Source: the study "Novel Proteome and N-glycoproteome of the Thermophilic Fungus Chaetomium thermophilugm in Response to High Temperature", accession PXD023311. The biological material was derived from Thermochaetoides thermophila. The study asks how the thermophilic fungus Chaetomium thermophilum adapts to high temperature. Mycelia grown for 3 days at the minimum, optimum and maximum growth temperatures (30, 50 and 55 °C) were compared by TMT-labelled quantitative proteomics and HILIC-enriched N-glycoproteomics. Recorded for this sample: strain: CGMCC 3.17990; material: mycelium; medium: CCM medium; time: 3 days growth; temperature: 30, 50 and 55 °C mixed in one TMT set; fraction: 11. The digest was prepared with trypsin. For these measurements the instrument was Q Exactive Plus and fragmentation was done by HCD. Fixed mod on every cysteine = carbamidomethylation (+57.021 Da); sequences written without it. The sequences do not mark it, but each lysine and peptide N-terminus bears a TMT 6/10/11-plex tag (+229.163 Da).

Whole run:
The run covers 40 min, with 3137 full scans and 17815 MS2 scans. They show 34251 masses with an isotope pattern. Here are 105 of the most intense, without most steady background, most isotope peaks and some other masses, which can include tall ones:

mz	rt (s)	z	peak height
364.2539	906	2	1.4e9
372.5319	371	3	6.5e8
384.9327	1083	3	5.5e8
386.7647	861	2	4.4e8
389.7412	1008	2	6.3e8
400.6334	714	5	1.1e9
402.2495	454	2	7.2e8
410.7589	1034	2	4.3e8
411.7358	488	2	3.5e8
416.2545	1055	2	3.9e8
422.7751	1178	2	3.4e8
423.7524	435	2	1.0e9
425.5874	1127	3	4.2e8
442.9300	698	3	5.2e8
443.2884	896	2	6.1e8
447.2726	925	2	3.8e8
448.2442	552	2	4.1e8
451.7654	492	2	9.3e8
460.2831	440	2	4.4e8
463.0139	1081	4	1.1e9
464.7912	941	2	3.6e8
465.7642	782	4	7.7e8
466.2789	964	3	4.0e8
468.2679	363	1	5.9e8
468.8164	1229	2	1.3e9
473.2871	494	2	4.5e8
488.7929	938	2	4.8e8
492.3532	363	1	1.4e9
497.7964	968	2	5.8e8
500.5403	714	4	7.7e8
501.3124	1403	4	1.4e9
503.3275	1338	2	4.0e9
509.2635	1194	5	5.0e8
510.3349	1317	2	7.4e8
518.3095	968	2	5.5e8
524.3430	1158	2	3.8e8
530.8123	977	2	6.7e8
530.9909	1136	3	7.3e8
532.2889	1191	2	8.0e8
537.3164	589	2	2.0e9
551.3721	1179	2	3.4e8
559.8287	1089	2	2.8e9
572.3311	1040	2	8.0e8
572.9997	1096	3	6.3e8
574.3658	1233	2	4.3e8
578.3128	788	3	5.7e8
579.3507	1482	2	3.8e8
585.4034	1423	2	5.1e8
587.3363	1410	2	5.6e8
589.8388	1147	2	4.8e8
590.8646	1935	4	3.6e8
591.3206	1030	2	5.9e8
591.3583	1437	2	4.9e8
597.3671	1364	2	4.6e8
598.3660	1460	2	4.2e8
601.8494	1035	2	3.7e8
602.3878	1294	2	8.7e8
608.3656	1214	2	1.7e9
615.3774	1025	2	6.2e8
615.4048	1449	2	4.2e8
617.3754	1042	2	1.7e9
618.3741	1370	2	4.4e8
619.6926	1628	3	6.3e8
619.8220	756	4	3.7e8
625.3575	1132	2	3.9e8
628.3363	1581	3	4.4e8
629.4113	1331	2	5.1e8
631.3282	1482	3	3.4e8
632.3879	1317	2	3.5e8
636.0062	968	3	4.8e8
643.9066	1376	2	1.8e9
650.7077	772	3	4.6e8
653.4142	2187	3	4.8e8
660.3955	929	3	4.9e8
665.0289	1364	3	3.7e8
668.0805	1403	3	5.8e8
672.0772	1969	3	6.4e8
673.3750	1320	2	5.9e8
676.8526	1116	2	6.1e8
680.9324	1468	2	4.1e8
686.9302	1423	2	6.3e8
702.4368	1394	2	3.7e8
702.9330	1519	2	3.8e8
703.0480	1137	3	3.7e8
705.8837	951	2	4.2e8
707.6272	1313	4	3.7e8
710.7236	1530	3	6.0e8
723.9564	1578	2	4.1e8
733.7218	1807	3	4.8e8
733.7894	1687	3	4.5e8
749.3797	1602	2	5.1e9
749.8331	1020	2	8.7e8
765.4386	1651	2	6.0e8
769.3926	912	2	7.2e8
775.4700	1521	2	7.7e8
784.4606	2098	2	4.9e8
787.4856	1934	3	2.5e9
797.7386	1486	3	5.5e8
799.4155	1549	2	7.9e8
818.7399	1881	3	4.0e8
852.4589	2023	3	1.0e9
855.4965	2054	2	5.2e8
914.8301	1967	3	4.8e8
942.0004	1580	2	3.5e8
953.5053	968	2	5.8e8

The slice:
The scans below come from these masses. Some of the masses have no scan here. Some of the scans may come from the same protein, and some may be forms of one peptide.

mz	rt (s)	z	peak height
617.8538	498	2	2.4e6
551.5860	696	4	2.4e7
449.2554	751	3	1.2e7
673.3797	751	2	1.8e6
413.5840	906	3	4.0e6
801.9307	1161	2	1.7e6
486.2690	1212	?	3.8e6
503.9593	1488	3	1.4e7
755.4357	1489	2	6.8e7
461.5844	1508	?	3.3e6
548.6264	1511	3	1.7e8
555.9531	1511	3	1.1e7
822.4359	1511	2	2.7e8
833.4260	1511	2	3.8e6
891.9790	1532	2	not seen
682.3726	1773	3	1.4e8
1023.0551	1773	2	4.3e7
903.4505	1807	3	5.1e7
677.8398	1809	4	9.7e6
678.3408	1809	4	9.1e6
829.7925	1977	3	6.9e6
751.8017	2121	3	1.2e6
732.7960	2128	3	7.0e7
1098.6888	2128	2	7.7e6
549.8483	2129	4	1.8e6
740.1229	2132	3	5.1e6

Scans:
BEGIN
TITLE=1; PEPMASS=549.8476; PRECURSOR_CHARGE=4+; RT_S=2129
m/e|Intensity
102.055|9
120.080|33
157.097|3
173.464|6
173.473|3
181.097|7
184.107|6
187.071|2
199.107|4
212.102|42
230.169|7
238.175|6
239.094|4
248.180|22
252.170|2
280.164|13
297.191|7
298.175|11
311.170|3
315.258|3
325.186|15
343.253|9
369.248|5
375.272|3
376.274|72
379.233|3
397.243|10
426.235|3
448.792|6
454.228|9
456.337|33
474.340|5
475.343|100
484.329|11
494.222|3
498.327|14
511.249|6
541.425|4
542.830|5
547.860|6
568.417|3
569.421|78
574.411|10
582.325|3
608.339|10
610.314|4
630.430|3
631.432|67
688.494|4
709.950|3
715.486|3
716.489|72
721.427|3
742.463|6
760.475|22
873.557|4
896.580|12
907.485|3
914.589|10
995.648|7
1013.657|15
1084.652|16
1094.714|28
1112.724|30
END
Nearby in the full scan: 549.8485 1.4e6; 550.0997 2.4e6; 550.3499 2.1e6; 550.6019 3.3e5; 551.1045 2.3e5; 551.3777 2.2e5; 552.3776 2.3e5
Assignment: ILIFPTVVPNIEGVVK (prob. 99%)
From: Putative regulator of chromosome condensation protein (CTHT_0044600, G0S954, Chaetomium thermophilum)
Interpreted peaks:
- 376.274: y1+
- 475.343: y2+
- 238.175: y2++
- 574.411: y3+
- 631.432: y4+
- 760.475: y5+
- 873.557: y6+
- 1084.652: y8+
- 542.830: y8++
- 343.253: b1+
- 456.337: b2+
- 569.421: b3+
- 716.489: b4+
- 914.589: b6+
- 1013.657: b7+
- 1112.724: b8+
- 742.463: y5-H2O+
- 896.580: b6-H2O+
- 995.648: b7-H2O+
- 1094.714: b8-H2O+
- 315.258: a1+
- 541.425: a3+
- 688.494: a4+
- 157.097: GV internal
- 181.097: PT-H2O internal
- 184.107: PN-CO internal
- 187.071: EG internal
- 199.107: PT internal
- 212.102: PN internal
- 280.164: PTV-H2O internal
- 298.175: PTV internal
- 311.170: VPN internal
- 325.186: PNI internal
- 397.243: PTVV internal
- 454.228: PNIE internal
- 511.249: PNIEG internal
- 608.339: PTVVPN internal
- 610.314: PNIEGV internal
- 102.055: imm E
- 120.080: imm F
- 230.169: whole tag

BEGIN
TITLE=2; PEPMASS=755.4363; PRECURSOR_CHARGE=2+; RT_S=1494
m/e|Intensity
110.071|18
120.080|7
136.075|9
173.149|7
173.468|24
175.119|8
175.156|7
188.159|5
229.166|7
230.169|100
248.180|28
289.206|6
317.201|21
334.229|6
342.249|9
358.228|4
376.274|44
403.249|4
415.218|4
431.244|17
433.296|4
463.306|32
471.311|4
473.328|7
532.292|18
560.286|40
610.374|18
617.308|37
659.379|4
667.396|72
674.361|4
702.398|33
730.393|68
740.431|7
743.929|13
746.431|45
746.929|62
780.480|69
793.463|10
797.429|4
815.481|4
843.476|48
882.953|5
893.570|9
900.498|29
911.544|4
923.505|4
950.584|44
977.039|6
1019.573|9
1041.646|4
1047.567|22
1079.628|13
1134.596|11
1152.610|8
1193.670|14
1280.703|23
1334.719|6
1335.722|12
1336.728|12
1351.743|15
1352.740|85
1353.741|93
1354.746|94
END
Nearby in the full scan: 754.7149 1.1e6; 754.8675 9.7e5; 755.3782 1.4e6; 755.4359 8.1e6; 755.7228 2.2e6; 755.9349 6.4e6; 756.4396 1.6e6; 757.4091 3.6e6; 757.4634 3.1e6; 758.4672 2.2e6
Assignment: SNEGILGFSK (prob. 99%)
From: Putative regulator of chromosome condensation protein (CTHT_0044600, G0S954, Chaetomium thermophilum)
Interpreted peaks:
- 376.274: y1+
- 463.306: y2+
- 610.374: y3+
- 667.396: y4+
- 780.480: y5+
- 893.570: y6+
- 950.584: y7+
- 1079.628: y8+
- 1193.670: y9+
- 317.201: b1+
- 431.244: b2+
- 560.286: b3+
- 617.308: b4+
- 730.393: b5+
- 843.476: b6+
- 900.498: b7+
- 1047.567: b8+
- 1134.596: b9+
- 289.206: a1+
- 403.249: a2+
- 532.292: a3+
- 702.398: a5+
- 815.481: a6+
- 1019.573: a8+
- 746.431: prec-H2O++
- 746.929: prec-NH3++
- 120.080: imm F
- 230.169: whole tag

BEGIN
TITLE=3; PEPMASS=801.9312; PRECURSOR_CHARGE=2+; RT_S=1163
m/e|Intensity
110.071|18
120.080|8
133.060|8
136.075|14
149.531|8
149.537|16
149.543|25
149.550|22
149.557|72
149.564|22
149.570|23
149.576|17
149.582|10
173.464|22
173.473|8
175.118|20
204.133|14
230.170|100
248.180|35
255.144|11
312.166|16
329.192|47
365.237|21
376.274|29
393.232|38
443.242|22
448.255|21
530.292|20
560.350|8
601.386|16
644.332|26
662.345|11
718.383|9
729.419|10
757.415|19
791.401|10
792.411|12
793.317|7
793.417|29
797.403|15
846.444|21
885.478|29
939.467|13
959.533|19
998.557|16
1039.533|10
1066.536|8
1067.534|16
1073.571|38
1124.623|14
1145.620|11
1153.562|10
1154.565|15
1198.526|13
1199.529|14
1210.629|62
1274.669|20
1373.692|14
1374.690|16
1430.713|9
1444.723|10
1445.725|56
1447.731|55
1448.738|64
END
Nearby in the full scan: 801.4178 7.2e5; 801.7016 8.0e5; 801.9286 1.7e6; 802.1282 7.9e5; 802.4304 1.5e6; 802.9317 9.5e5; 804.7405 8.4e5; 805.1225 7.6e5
Assignment: YHNIQIFEGPR (prob. 99%)
From: Septin-like protein (CTHT_0032480, G0S572, Chaetomium thermophilum)
Interpreted peaks:
- 175.118: y1+
- 329.192: y3+
- 718.383: y6+
- 846.444: y7+
- 959.533: y8+
- 1073.571: y9+
- 1210.629: y10+
- 393.232: b1+
- 530.292: b2+
- 644.332: b3+
- 757.415: b4+
- 885.478: b5+
- 443.242: b5++
- 998.557: b6+
- 1145.620: b7+
- 1274.669: b8+
- 255.144: y2-NH3+
- 312.166: y3-NH3+
- 365.237: a1+
- 729.419: a4+
- 793.417: prec-NH3++
- 110.071: imm H
- 120.080: imm F
- 136.075: imm Y
- 230.170: whole tag

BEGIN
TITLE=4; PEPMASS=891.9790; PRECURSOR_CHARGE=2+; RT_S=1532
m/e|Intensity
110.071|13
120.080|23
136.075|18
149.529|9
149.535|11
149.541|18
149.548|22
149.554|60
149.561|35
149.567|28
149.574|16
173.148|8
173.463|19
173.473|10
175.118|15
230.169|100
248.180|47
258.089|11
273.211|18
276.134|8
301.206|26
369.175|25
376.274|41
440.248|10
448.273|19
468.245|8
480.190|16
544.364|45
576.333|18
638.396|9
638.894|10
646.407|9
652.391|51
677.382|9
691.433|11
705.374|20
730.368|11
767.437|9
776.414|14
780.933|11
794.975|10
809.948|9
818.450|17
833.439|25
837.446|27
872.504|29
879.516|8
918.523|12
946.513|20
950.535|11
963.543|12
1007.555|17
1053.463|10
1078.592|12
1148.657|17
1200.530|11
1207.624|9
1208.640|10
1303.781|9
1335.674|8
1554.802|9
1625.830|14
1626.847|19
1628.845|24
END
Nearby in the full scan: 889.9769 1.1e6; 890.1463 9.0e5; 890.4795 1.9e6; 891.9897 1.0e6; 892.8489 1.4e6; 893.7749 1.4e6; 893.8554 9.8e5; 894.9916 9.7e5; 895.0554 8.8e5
Assignment: AFQEAGIKPCGF (prob. 99%)
From: Protein BCP1 (CTHT_0034510, G0S6D3, Chaetomium thermophilum)
Interpreted peaks:
- 480.190: y4+
- 837.446: y5+
- 950.535: y6+
- 1007.555: y7+
- 1078.592: y8+
- 1207.624: y9+
- 1335.674: y10+
- 301.206: b1+
- 448.273: b2+
- 576.333: b3+
- 705.374: b4+
- 776.414: b5+
- 833.439: b6+
- 946.513: b7+
- 1303.781: b8+
- 652.391: b8++
- 780.933: b10++
- 273.211: a1+
- 677.382: a4+
- 918.523: a7+
- 120.080: imm F
- 230.169: whole tag

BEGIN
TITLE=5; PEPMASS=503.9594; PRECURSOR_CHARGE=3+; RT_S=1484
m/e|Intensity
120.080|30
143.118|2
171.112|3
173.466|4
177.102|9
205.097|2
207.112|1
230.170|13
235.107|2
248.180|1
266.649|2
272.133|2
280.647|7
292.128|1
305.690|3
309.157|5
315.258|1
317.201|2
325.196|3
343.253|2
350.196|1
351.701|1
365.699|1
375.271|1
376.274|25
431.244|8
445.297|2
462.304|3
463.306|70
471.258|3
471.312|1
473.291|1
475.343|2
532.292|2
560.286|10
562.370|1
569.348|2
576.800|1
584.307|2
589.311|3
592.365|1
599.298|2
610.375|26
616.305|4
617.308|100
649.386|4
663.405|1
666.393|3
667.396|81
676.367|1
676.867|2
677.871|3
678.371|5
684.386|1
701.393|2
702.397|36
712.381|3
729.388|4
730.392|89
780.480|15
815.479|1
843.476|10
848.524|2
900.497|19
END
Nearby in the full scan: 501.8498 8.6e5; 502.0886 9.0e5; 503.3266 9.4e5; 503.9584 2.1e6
The same neutral mass as scan 2, in a different charge state and at about the same time. The peaks in common include that scan's b5+, b6+, b7+, y1+, y2+, y3+, y4+ and y5+.
Assignment: SNEGILGFSK (prob. 99%)
From: Putative regulator of chromosome condensation protein (CTHT_0044600, G0S954, Chaetomium thermophilum)
Interpreted peaks:
- 376.274: y1+
- 463.306: y2+
- 610.375: y3+
- 305.690: y3++
- 667.396: y4+
- 780.480: y5+
- 317.201: b1+
- 431.244: b2+
- 560.286: b3+
- 617.308: b4+
- 730.392: b5+
- 843.476: b6+
- 900.497: b7+
- 445.297: y2-H2O+
- 592.365: y3-H2O+
- 649.386: y4-H2O+
- 325.196: y4-H2O++
- 599.298: b4-H2O+
- 712.381: b5-H2O+
- 532.292: a3+
- 589.311: a4+
- 702.397: a5+
- 815.479: a6+
- 143.118: GI-CO internal
- 171.112: GI internal
- 177.102: GF-CO internal
- 205.097: GF internal
- 207.112: FS-CO internal
- 235.107: FS internal
- 292.128: GFS internal
- 120.080: imm F
- 230.170: whole tag

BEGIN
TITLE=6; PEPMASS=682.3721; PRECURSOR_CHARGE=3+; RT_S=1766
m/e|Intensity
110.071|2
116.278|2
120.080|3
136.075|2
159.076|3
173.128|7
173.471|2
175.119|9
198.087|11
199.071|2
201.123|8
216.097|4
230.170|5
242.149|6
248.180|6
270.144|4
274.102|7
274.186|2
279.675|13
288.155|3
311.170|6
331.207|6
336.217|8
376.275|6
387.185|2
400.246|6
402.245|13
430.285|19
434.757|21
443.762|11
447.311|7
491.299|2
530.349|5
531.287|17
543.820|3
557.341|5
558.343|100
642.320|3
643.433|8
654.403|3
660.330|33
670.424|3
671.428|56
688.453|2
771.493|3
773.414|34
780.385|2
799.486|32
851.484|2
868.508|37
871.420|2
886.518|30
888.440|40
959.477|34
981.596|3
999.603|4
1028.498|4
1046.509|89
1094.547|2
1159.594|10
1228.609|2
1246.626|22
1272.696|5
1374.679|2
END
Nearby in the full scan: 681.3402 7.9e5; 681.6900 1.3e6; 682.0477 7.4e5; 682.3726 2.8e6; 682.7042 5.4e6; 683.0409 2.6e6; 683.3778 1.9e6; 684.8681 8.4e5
Assignment: TVQIQSISADIEEAGVR (prob. 99%)
From: Septin-like protein (CTHT_0032480, G0S572, Chaetomium thermophilum)
Interpreted peaks:
- 175.119: y1+
- 274.186: y2+
- 331.207: y3+
- 402.245: y4+
- 531.287: y5+
- 660.330: y6+
- 773.414: y7+
- 888.440: y8+
- 959.477: y9+
- 1046.509: y10+
- 1159.594: y11+
- 1246.626: y12+
- 1374.679: y13+
- 430.285: b2+
- 558.343: b3+
- 671.428: b4+
- 799.486: b5+
- 886.518: b6+
- 999.603: b7+
- 1272.696: b10+
- 642.320: y6-H2O+
- 871.420: y8-NH3+
- 1028.498: y10-H2O+
- 1228.609: y12-H2O+
- 654.403: b4-NH3+
- 868.508: b6-H2O+
- 981.596: b7-H2O+
- 530.349: a3+
- 643.433: a4+
- 771.493: a5+
- 159.076: SA internal
- 173.128: SI-CO internal
- 198.087: QS-H2O internal
- 201.123: SI internal
- 216.097: QS internal
- 242.149: QI internal
- 270.144: SIS-H2O internal
- 274.102: SAD internal
- 288.155: SIS internal
- 387.185: ISAD internal
- 230.170: whole tag

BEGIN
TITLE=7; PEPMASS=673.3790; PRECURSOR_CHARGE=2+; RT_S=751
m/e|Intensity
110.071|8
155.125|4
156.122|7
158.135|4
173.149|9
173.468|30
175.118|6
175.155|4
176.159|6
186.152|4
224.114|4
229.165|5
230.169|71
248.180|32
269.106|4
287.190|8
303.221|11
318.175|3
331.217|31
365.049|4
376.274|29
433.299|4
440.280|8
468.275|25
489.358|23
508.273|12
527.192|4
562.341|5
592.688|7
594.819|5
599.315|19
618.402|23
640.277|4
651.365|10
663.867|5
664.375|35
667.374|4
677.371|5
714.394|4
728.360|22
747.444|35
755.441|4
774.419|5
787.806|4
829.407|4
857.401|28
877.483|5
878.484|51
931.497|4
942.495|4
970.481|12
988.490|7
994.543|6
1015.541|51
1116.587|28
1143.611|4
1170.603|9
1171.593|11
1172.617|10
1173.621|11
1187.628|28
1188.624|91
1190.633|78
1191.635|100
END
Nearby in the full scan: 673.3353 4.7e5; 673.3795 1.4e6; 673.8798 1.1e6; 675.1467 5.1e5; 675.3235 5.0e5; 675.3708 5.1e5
Assignment: THMEELK (prob. 99%)
From: Septin-like protein (CTHT_0032480, G0S572, Chaetomium thermophilum)
Interpreted peaks:
- 376.274: y1+
- 489.358: y2+
- 618.402: y3+
- 747.444: y4+
- 878.484: y5+
- 1015.541: y6+
- 508.273: y6++
- 331.217: b1+
- 468.275: b2+
- 599.315: b3+
- 728.360: b4+
- 857.401: b5+
- 970.481: b6+
- 303.221: a1+
- 440.280: a2+
- 829.407: a5+
- 942.495: a6+
- 664.375: prec-H2O++
- 527.192: HMEE internal
- 110.071: imm H
- 230.169: whole tag

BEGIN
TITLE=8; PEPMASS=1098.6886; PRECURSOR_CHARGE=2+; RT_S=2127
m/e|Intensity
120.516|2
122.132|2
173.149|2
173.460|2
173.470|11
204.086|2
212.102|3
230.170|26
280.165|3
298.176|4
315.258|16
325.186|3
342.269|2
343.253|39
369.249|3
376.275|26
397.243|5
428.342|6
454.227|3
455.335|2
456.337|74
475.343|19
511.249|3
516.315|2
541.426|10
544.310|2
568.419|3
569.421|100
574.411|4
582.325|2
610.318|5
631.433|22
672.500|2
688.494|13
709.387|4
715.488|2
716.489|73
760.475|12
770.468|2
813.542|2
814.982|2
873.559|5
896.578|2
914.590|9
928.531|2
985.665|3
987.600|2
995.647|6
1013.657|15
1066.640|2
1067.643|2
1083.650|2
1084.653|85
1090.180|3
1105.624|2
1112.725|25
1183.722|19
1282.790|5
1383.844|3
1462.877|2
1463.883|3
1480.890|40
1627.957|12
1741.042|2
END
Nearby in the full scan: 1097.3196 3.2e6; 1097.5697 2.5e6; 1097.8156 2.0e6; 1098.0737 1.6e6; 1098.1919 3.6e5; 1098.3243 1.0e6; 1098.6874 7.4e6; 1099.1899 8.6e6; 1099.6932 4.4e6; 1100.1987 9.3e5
Same neutral mass as scan 1, in a different charge state and at about the same time. Shared peaks include that scan's b8+, y1+, y2+, y3+, y4+, y5+, y6+ and y8+.
Assignment: ILIFPTVVPNIEGVVK (prob. 99%)
From: Putative regulator of chromosome condensation protein (CTHT_0044600, G0S954, Chaetomium thermophilum)
Interpreted peaks:
- 376.275: y1+
- 475.343: y2+
- 574.411: y3+
- 631.433: y4+
- 760.475: y5+
- 873.559: y6+
- 987.600: y7+
- 1084.653: y8+
- 1183.722: y9+
- 1282.790: y10+
- 1383.844: y11+
- 1480.890: y12+
- 1627.957: y13+
- 1741.042: y14+
- 343.253: b1+
- 456.337: b2+
- 569.421: b3+
- 716.489: b4+
- 813.542: b5+
- 914.590: b6+
- 1013.657: b7+
- 1112.725: b8+
- 1066.640: y8-H2O+
- 1462.877: y12-H2O+
- 896.578: b6-H2O+
- 995.647: b7-H2O+
- 315.258: a1+
- 428.342: a2+
- 541.426: a3+
- 688.494: a4+
- 985.665: a7+
- 1090.180: prec-NH3++
- 212.102: PN internal
- 280.165: PTV-H2O internal
- 298.176: PTV internal
- 325.186: PNI internal
- 397.243: PTVV internal
- 454.227: PNIE internal
- 511.249: PNIEG internal
- 610.318: PNIEGV internal
- 230.170: whole tag

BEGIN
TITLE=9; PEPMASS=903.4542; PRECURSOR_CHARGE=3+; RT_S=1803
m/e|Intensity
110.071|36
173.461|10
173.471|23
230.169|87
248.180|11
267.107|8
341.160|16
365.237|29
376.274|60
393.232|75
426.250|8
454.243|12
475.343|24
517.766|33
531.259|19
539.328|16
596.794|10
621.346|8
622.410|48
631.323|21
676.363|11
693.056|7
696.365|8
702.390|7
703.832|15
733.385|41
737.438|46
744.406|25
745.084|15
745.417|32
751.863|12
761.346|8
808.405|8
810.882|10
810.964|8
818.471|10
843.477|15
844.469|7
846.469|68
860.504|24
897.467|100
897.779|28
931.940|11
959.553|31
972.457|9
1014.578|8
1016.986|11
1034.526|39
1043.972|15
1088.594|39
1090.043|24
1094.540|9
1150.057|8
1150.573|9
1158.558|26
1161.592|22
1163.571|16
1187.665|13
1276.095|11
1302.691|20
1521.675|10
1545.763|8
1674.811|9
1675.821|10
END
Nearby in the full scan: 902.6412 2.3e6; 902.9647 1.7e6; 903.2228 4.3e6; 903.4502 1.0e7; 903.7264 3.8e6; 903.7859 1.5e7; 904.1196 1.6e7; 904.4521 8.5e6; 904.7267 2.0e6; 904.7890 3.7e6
Assignment: YPWGIIEVDNEEHCDFVK (prob. 99%)
From: Septin-like protein (CTHT_0032480, G0S572, Chaetomium thermophilum)
Interpreted peaks:
- 376.274: y1+
- 475.343: y2+
- 622.410: y3+
- 737.438: y4+
- 897.467: y5+
- 1034.526: y6+
- 517.766: y6++
- 1163.571: y7+
- 703.832: y9++
- 1521.675: y10+
- 761.346: y10++
- 810.882: y11++
- 931.940: y13++
- 1016.986: y15++
- 1158.558: y17++
- 393.232: b1+
- 676.363: b3+
- 733.385: b4+
- 846.469: b5+
- 959.553: b6+
- 1088.594: b7+
- 1187.665: b8+
- 1302.691: b9+
- 1545.763: b11+
- 1674.811: b12+
- 1043.972: b15++
- 365.237: a1+
- 818.471: a5+
- 897.779: prec-NH3+++
- 267.107: EH internal
- 341.160: PWG internal
- 454.243: PWGI internal
- 696.365: PWGIIE internal
- 110.071: imm H
- 230.169: whole tag
- 1675.821: b12+ M+1

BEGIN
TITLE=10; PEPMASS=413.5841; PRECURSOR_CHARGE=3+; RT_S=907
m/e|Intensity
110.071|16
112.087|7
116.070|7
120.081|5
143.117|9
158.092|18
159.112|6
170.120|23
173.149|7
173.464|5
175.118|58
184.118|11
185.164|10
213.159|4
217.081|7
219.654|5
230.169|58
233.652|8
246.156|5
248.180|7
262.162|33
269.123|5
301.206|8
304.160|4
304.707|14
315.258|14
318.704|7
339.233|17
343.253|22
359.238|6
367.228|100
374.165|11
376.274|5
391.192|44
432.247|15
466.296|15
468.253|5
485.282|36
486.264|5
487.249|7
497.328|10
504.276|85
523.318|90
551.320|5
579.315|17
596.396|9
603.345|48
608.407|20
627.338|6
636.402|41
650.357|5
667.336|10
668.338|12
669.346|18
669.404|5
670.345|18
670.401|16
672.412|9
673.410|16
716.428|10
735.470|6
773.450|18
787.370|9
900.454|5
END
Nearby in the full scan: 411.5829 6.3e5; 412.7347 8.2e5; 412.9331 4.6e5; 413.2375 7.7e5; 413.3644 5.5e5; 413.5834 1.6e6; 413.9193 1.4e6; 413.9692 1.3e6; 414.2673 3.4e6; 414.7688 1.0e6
Assignment: HVGLVLSER (prob. 99%)
From: Protein BCP1 (CTHT_0034510, G0S6D3, Chaetomium thermophilum)
Interpreted peaks:
- 175.118: y1+
- 304.160: y2+
- 391.192: y3+
- 504.276: y4+
- 603.345: y5+
- 716.428: y6+
- 773.450: y7+
- 367.228: b1+
- 184.118: b1++
- 466.296: b2+
- 233.652: b2++
- 523.318: b3+
- 262.162: b3++
- 636.402: b4+
- 318.704: b4++
- 735.470: b5+
- 158.092: y1-NH3+
- 374.165: y3-NH3+
- 486.264: y4-H2O+
- 487.249: y4-NH3+
- 339.233: a1+
- 608.407: a4+
- 185.164: LV-CO internal
- 213.159: LV internal
- 217.081: SE internal
- 110.071: imm H
- 112.087: imm R-NH3
- 230.169: whole tag

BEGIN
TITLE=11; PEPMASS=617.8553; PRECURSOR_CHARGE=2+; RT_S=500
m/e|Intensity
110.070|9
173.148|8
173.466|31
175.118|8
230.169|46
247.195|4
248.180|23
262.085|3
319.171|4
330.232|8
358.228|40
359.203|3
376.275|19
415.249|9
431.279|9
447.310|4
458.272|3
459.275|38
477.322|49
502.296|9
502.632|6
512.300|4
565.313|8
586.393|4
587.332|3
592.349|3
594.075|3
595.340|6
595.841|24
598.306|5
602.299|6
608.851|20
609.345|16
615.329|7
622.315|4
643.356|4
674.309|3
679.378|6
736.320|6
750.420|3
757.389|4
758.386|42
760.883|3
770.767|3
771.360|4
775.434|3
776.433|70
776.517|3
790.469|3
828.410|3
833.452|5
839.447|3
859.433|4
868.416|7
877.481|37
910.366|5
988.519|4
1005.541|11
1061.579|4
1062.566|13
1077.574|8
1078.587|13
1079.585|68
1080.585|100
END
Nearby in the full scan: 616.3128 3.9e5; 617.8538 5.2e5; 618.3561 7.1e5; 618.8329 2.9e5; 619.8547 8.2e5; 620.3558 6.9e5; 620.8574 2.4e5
Assignment: QTPSDTK (prob. 99%)
From: Septin-like protein (CTHT_0032480, G0S572, Chaetomium thermophilum)
Interpreted peaks:
- 376.275: y1+
- 477.322: y2+
- 592.349: y3+
- 679.378: y4+
- 776.433: y5+
- 877.481: y6+
- 358.228: b1+
- 459.275: b2+
- 643.356: b4+
- 758.386: b5+
- 859.433: b6+
- 330.232: a1+
- 431.279: a2+
- 608.851: prec-H2O++
- 609.345: prec-NH3++
- 230.169: whole tag

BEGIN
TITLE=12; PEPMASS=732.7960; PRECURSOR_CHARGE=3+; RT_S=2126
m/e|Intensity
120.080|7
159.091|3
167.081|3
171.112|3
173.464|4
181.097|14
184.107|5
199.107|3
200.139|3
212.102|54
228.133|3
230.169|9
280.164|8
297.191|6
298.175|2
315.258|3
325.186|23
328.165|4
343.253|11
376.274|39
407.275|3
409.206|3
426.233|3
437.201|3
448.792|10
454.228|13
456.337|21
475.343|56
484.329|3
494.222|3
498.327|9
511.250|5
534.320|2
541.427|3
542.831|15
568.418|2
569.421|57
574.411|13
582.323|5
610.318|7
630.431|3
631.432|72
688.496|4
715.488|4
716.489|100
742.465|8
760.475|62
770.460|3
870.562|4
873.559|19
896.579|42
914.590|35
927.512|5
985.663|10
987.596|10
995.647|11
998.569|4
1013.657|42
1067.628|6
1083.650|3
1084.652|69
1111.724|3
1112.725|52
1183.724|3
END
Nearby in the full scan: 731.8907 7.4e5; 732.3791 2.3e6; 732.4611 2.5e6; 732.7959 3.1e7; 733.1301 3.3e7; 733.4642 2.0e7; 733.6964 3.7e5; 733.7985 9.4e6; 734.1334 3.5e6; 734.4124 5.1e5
The same neutral mass as scan 8, in a different charge state and at about the same time. The peaks in common include scan 8's y2+, y3+, y4+, y5+, y6+, y7+, y8+ and y9+.
Assignment: ILIFPTVVPNIEGVVK (prob. 99%)
From: Putative regulator of chromosome condensation protein (CTHT_0044600, G0S954, Chaetomium thermophilum)
Interpreted peaks:
- 376.274: y1+
- 475.343: y2+
- 574.411: y3+
- 631.432: y4+
- 760.475: y5+
- 873.559: y6+
- 987.596: y7+
- 1084.652: y8+
- 542.831: y8++
- 1183.724: y9+
- 343.253: b1+
- 456.337: b2+
- 569.421: b3+
- 716.489: b4+
- 914.590: b6+
- 1013.657: b7+
- 1112.725: b8+
- 742.465: y5-H2O+
- 1067.628: y8-NH3+
- 534.320: y8-NH3++
- 896.579: b6-H2O+
- 995.647: b7-H2O+
- 315.258: a1+
- 541.427: a3+
- 688.496: a4+
- 985.663: a7+
- 171.112: PT-CO internal
- 181.097: PT-H2O internal
- 184.107: PN-CO internal
- 199.107: PT internal
- 200.139: NI-CO internal
- 212.102: PN internal
- 228.133: NI internal
- 280.164: PTV-H2O internal
- 298.175: PTV internal
- 325.186: PNI internal
- 454.228: PNIE internal
- 511.250: PNIEG internal
- 610.318: PNIEGV internal
- 120.080: imm F
- 230.169: whole tag

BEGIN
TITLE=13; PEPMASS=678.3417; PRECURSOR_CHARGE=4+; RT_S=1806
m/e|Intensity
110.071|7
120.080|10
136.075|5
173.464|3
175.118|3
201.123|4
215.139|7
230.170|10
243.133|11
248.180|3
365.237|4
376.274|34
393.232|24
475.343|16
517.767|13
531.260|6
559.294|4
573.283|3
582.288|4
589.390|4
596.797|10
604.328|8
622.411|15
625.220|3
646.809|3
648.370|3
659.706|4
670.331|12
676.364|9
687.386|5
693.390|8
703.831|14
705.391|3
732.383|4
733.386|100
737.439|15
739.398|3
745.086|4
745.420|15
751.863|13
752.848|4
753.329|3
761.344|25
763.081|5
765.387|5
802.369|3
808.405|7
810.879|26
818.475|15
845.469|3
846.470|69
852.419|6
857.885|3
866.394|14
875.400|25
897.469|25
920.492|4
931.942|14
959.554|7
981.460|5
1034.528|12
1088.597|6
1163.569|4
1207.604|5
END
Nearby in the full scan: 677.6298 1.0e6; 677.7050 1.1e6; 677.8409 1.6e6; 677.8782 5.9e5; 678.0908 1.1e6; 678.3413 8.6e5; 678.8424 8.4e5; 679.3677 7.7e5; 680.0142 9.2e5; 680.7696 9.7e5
Assignment: YPWGIIEVDNEEHCDFVK as its M+2 isotope (prob. 99%)
From: Septin-like protein (CTHT_0032480, G0S572, Chaetomium thermophilum)
Interpreted peaks:
- 376.274: y1+
- 475.343: y2+
- 622.411: y3+
- 737.439: y4+
- 897.469: y5+
- 1034.528: y6+
- 517.767: y6++
- 1163.569: y7+
- 582.288: y7++
- 646.809: y8++
- 703.831: y9++
- 761.344: y10++
- 810.879: y11++
- 875.400: y12++
- 931.942: y13++
- 393.232: b1+
- 676.364: b3+
- 733.386: b4+
- 846.470: b5+
- 959.554: b6+
- 1088.597: b7+
- 573.283: y7-H2O++
- 802.369: y11-NH3++
- 866.394: y12-H2O++
- 365.237: a1+
- 648.370: a3+
- 705.391: a4+
- 818.475: a5+
- 215.139: IE-CO internal
- 243.133: IE internal
- 110.071: imm H
- 120.080: imm F
- 136.075: imm Y
- 230.170: whole tag

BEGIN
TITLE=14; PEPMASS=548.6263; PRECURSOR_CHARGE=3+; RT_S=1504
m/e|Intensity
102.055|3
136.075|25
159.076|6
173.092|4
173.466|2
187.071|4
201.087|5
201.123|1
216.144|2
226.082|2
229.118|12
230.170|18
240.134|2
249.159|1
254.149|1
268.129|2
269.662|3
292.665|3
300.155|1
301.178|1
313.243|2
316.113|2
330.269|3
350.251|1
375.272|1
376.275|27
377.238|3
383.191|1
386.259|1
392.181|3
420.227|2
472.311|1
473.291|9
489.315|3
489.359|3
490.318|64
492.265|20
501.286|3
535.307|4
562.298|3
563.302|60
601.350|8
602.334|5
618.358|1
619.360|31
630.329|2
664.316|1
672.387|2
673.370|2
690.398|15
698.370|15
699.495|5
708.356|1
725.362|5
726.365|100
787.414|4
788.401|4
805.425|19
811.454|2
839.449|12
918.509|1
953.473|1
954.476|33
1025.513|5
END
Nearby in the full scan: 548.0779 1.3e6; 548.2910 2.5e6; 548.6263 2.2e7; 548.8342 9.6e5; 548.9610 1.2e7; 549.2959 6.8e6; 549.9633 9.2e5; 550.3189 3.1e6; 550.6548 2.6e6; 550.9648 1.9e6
Assignment: FDAYLDAENK (prob. 99%)
From: Septin-like protein (CTHT_0032480, G0S572, Chaetomium thermophilum)
Interpreted peaks:
- 376.275: y1+
- 490.318: y2+
- 619.360: y3+
- 690.398: y4+
- 805.425: y5+
- 918.509: y6+
- 377.238: b1+
- 492.265: b2+
- 563.302: b3+
- 726.365: b4+
- 839.449: b5+
- 954.476: b6+
- 1025.513: b7+
- 472.311: y2-H2O+
- 473.291: y2-NH3+
- 601.350: y3-H2O+
- 602.334: y3-NH3+
- 301.178: y3-H2O++
- 672.387: y4-H2O+
- 673.370: y4-NH3+
- 787.414: y5-H2O+
- 788.401: y5-NH3+
- 708.356: b4-H2O+
- 535.307: a3+
- 698.370: a4+
- 811.454: a5+
- 159.076: DA-CO internal
- 173.092: AE-CO internal
- 187.071: DA internal
- 201.087: AE internal
- 201.123: LD-CO internal
- 229.118: LD internal
- 300.155: LDA internal
- 316.113: DAE internal
- 392.181: YLD internal
- 102.055: imm E
- 136.075: imm Y
- 230.170: whole tag

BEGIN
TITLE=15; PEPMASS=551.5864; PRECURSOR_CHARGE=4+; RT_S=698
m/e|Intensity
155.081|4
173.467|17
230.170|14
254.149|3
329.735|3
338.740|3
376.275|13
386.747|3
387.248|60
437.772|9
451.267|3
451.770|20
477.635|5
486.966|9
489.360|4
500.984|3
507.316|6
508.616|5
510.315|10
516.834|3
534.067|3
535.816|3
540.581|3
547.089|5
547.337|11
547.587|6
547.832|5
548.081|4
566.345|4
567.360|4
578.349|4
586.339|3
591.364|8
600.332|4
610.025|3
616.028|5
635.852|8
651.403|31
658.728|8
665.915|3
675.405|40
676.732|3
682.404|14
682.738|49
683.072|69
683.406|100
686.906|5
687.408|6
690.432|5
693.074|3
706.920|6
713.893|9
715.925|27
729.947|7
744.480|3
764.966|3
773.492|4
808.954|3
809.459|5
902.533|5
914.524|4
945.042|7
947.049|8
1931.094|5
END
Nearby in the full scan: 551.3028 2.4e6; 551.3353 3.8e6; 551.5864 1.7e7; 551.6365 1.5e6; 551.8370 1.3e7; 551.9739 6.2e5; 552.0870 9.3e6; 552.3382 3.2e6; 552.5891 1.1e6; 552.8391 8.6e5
Assignment: KADEPATKPAMK (prob. 99%)
From: Putative regulator of chromosome condensation protein (CTHT_0044600, G0S954, Chaetomium thermophilum)
Interpreted peaks:
- 376.275: y1+
- 507.316: y2+
- 578.349: y3+
- 675.405: y4+
- 516.834: y5++
- 567.360: y6++
- 651.403: y8++
- 715.925: y9++
- 808.954: y11++
- 329.735: b2++
- 773.492: b3+
- 387.248: b3++
- 902.533: b4+
- 451.770: b4++
- 535.816: b6++
- 586.339: b7++
- 764.966: b8++
- 510.315: b8+++
- 566.345: b10+++
- 914.524: b11++
- 610.025: b11+++
- 706.920: y9-H2O++
- 547.089: prec-H2O++++
- 230.170: whole tag
- 547.337: prec-H2O++++ M+1
- 547.587: prec-H2O++++ M+2
- 809.459: y11++ M+1

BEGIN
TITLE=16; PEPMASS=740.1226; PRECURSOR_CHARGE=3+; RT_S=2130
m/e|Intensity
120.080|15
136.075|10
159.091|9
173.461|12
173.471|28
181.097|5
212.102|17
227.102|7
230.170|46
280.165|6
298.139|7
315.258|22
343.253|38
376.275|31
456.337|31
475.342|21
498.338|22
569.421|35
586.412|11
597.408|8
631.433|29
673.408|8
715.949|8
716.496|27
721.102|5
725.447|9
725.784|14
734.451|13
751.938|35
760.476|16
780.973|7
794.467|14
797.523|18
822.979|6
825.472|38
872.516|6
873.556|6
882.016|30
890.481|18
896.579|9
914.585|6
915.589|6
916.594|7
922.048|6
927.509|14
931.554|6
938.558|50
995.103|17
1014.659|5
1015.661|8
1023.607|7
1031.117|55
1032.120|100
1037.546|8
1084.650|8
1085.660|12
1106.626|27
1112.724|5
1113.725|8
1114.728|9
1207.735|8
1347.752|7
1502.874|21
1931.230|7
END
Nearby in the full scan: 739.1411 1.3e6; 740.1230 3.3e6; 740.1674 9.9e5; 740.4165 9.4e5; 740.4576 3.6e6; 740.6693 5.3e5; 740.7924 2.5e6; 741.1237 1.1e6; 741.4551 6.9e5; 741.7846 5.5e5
Assignment: not identified

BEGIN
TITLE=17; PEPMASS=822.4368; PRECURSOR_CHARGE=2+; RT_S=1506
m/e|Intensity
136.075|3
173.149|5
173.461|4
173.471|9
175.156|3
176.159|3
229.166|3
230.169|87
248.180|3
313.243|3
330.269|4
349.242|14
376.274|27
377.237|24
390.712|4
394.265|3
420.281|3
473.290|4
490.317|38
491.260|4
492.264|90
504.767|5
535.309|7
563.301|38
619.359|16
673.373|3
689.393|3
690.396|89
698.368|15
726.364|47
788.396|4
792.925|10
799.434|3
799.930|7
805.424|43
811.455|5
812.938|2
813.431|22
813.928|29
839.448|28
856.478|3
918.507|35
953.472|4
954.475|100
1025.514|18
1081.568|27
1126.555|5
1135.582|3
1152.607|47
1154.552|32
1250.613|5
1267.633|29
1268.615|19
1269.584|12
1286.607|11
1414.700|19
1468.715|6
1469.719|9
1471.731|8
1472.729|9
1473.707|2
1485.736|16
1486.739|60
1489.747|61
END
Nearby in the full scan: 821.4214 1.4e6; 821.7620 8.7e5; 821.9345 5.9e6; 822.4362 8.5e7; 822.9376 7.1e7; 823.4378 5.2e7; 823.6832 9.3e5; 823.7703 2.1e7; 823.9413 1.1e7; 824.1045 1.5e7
Same neutral mass as scan 14, in a different charge state and at about the same time. The peaks in common include that scan's b6+, b7+, y1+, y2+, y3+, y4+, y5+ and y6+.
Assignment: FDAYLDAENK (prob. 99%)
From: Septin-like protein (CTHT_0032480, G0S572, Chaetomium thermophilum)
Interpreted peaks:
- 376.274: y1+
- 490.317: y2+
- 619.359: y3+
- 690.396: y4+
- 805.424: y5+
- 918.507: y6+
- 1081.568: y7+
- 1152.607: y8+
- 1267.633: y9+
- 377.237: b1+
- 492.264: b2+
- 563.301: b3+
- 726.364: b4+
- 839.448: b5+
- 954.475: b6+
- 1025.514: b7+
- 1154.552: b8+
- 473.290: y2-NH3+
- 673.373: y4-NH3+
- 788.396: y5-NH3+
- 1135.582: y8-NH3+
- 349.242: a1+
- 535.309: a3+
- 698.368: a4+
- 811.455: a5+
- 1126.555: a8+
- 813.431: prec-H2O++
- 813.928: prec-NH3++
- 136.075: imm Y
- 230.169: whole tag

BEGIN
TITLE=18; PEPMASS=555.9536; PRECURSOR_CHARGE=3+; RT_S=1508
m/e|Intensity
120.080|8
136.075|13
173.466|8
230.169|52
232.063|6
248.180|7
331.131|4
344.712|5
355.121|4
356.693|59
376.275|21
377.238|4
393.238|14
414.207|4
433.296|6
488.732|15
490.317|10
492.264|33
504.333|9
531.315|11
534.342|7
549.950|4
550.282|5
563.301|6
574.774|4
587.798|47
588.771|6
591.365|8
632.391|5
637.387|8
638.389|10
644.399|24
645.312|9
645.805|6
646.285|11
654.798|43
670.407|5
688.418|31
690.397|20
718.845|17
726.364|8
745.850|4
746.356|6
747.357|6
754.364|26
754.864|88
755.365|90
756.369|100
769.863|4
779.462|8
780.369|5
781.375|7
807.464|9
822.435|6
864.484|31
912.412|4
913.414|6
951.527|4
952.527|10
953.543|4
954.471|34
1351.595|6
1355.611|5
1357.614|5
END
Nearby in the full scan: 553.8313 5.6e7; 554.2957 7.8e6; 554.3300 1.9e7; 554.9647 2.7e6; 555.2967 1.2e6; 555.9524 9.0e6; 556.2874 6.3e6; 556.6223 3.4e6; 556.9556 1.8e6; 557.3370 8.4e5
Relative to scan 17, this peptide measures about 21.98 Da heavier. Shared peaks include that scan's b1+, b2+, b3+, b4+, y1+, y2+ and y4+.
Assignment: FDAYLDAENK, carrying a sodium ion in place of a proton (+21.982 Da) at an undetermined site (prob. 90%)
From: Septin-like protein (CTHT_0032480, G0S572, Chaetomium thermophilum)
Interpreted peaks:
- 376.275: y1+
- 490.317: y2+
- 690.397: y4+
- 414.207: y5++
- 587.798: y8++
- 645.312: y9++
- 377.238: b1+
- 492.264: b2+
- 563.301: b3+
- 726.364: b4+
- 549.950: prec-H2O+++
- 550.282: prec-NH3+++
- 120.080: imm F
- 136.075: imm Y
- 230.169: whole tag

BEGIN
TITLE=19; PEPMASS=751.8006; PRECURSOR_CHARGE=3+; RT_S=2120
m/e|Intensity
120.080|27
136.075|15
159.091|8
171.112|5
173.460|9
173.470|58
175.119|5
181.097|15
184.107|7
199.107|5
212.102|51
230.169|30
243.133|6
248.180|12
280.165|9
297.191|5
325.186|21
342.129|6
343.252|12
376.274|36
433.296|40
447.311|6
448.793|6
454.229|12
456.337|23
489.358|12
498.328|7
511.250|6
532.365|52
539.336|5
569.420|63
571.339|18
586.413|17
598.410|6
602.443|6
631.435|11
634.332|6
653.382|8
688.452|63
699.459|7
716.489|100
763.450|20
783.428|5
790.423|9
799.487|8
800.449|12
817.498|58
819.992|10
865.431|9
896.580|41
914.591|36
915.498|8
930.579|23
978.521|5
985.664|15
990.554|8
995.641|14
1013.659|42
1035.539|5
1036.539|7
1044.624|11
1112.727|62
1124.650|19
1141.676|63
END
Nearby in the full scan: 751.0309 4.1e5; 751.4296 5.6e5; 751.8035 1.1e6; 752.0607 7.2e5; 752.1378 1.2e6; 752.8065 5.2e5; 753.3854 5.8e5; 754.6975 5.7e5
Assignment: not identified

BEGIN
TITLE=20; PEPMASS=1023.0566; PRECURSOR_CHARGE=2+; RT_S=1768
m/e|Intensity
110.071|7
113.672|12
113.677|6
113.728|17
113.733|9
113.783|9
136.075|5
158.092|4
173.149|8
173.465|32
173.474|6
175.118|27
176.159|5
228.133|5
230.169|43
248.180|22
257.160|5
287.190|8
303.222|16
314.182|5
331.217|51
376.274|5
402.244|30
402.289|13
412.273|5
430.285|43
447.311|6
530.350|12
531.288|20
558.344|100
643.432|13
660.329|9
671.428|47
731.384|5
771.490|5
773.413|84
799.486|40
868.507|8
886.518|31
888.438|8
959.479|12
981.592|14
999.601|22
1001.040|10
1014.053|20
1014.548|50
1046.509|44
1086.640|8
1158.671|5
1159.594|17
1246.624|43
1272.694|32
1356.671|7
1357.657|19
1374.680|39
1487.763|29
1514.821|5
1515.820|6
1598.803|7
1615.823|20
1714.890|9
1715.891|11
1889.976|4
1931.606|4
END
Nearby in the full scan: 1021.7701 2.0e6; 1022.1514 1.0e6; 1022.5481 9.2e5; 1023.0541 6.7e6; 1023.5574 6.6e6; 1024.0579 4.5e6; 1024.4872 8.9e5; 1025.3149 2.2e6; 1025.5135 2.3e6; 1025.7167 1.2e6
The same neutral mass as scan 6, at another charge and at about the same time. Recurring here: scan 6's y6+, y7+, y8+, y9+, y10+, y11+, y12+ and y13+.
Assignment: TVQIQSISADIEEAGVR (prob. 99%)
From: Septin-like protein (CTHT_0032480, G0S572, Chaetomium thermophilum)
Interpreted peaks:
- 175.118: y1+
- 402.244: y4+
- 531.288: y5+
- 660.329: y6+
- 773.413: y7+
- 888.438: y8+
- 959.479: y9+
- 1046.509: y10+
- 1159.594: y11+
- 1246.624: y12+
- 1374.680: y13+
- 1487.763: y14+
- 1615.823: y15+
- 331.217: b1+
- 430.285: b2+
- 558.344: b3+
- 671.428: b4+
- 799.486: b5+
- 886.518: b6+
- 999.601: b7+
- 1086.640: b8+
- 1272.694: b10+
- 1514.821: b12+
- 1714.890: b14+
- 158.092: y1-NH3+
- 257.160: y2-NH3+
- 314.182: y3-NH3+
- 1356.671: y13-H2O+
- 1357.657: y13-NH3+
- 1598.803: y15-NH3+
- 412.273: b2-H2O+
- 868.507: b6-H2O+
- 981.592: b7-H2O+
- 303.222: a1+
- 402.289: a2+
- 530.350: a3+
- 643.432: a4+
- 771.490: a5+
- 1014.053: prec-H2O++
- 1014.548: prec-NH3++
- 228.133: VQ internal
- 230.169: whole tag
- 1515.820: b12+ M+1
- 1715.891: b14+ M+1

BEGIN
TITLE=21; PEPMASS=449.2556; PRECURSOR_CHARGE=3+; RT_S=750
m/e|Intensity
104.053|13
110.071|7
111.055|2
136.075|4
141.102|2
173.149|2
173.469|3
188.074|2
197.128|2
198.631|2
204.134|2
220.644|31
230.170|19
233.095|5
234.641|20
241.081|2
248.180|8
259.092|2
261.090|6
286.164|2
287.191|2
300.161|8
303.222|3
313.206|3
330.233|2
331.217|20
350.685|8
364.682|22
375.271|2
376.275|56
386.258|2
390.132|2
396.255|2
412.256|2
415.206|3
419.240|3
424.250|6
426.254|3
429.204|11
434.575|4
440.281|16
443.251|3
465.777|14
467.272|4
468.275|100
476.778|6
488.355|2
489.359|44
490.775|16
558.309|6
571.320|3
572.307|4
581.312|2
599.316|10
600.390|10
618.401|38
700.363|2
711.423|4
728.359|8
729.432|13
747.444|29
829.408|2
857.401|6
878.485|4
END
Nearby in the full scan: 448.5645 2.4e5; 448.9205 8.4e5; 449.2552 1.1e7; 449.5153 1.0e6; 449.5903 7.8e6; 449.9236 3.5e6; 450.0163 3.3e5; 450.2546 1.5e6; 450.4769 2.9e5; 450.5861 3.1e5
The same neutral mass as scan 7, at another charge and at about the same time. Shared peaks include that scan's b3+, b4+, b5+, y1+, y2+, y3+, y4+ and y5+.
Assignment: THMEELK (prob. 99%)
From: Septin-like protein (CTHT_0032480, G0S572, Chaetomium thermophilum)
Interpreted peaks:
- 376.275: y1+
- 489.359: y2+
- 618.401: y3+
- 747.444: y4+
- 878.485: y5+
- 331.217: b1+
- 468.275: b2+
- 234.641: b2++
- 599.316: b3+
- 300.161: b3++
- 728.359: b4+
- 364.682: b4++
- 857.401: b5+
- 429.204: b5++
- 600.390: y3-H2O+
- 729.432: y4-H2O+
- 303.222: a1+
- 440.281: a2+
- 571.320: a3+
- 700.363: a4+
- 829.408: a5+
- 443.251: prec-H2O+++
- 233.095: ME-CO internal
- 241.081: EE-H2O internal
- 259.092: EE internal
- 261.090: ME internal
- 390.132: MEE internal
- 104.053: imm M
- 110.071: imm H
- 230.170: whole tag

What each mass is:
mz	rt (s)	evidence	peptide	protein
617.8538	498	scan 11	QTPSDTK	Septin-like protein (G0S572)
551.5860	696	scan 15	KADEPATKPAMK	Putative regulator of chromosome condensation protein (G0S954)
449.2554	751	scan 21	THMEELK	Septin-like protein (G0S572)
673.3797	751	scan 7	THMEELK	Septin-like protein (G0S572)
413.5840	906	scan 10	HVGLVLSER	Protein BCP1 (G0S6D3)
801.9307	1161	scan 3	YHNIQIFEGPR	Septin-like protein (G0S572)
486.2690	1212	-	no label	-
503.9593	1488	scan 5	SNEGILGFSK	Putative regulator of chromosome condensation protein (G0S954)
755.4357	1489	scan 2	SNEGILGFSK	Putative regulator of chromosome condensation protein (G0S954)
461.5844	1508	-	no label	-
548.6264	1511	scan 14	FDAYLDAENK	Septin-like protein (G0S572)
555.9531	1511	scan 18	FDAYLDAENK with a sodium ion in place of a proton (+21.982 Da); the site is not settled	Septin-like protein (G0S572)
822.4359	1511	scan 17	FDAYLDAENK	Septin-like protein (G0S572)
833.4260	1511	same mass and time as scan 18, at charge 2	FDAYLDAENK and a sodium ion in place of a proton (+21.982 Da), position not fixed by the fragments	Septin-like protein (G0S572)
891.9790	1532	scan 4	AFQEAGIKPCGF	Protein BCP1 (G0S6D3)
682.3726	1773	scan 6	TVQIQSISADIEEAGVR	Septin-like protein (G0S572)
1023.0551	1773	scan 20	TVQIQSISADIEEAGVR	Septin-like protein (G0S572)
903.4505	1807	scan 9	YPWGIIEVDNEEHCDFVK	Septin-like protein (G0S572)
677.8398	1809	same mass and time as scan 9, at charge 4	YPWGIIEVDNEEHCDFVK	Septin-like protein (G0S572)
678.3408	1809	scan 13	YPWGIIEVDNEEHCDFVK as its M+2 isotope	Septin-like protein (G0S572)
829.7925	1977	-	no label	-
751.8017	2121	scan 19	no label	-
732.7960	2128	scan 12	ILIFPTVVPNIEGVVK	Putative regulator of chromosome condensation protein (G0S954)
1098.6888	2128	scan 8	ILIFPTVVPNIEGVVK	Putative regulator of chromosome condensation protein (G0S954)
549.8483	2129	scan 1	ILIFPTVVPNIEGVVK	Putative regulator of chromosome condensation protein (G0S954)
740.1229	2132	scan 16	no label	-

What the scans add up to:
- Scans 1, 2, 5, 8, 12 and 15: 3 peptides of Putative regulator of chromosome condensation protein (CTHT_0044600, G0S954, Chaetomium thermophilum). These scans cover residues 166-177, 340-349 and 533-548 of its 623 residues.
- Scans 3, 6, 7, 9, 11, 13, 14, 17, 18, 20 and 21: 6 peptides of Septin-like protein (CTHT_0032480, G0S572, Chaetomium thermophilum). These scans cover residues 158-164, 249-265, 297-306, 376-386, 429-446 and 454-460 of its 580 residues.
- Scans 4 and 10: 2 peptides of Protein BCP1 (CTHT_0034510, G0S6D3, Chaetomium thermophilum). These scans cover residues 153-161 and 261-272 of its 296 residues.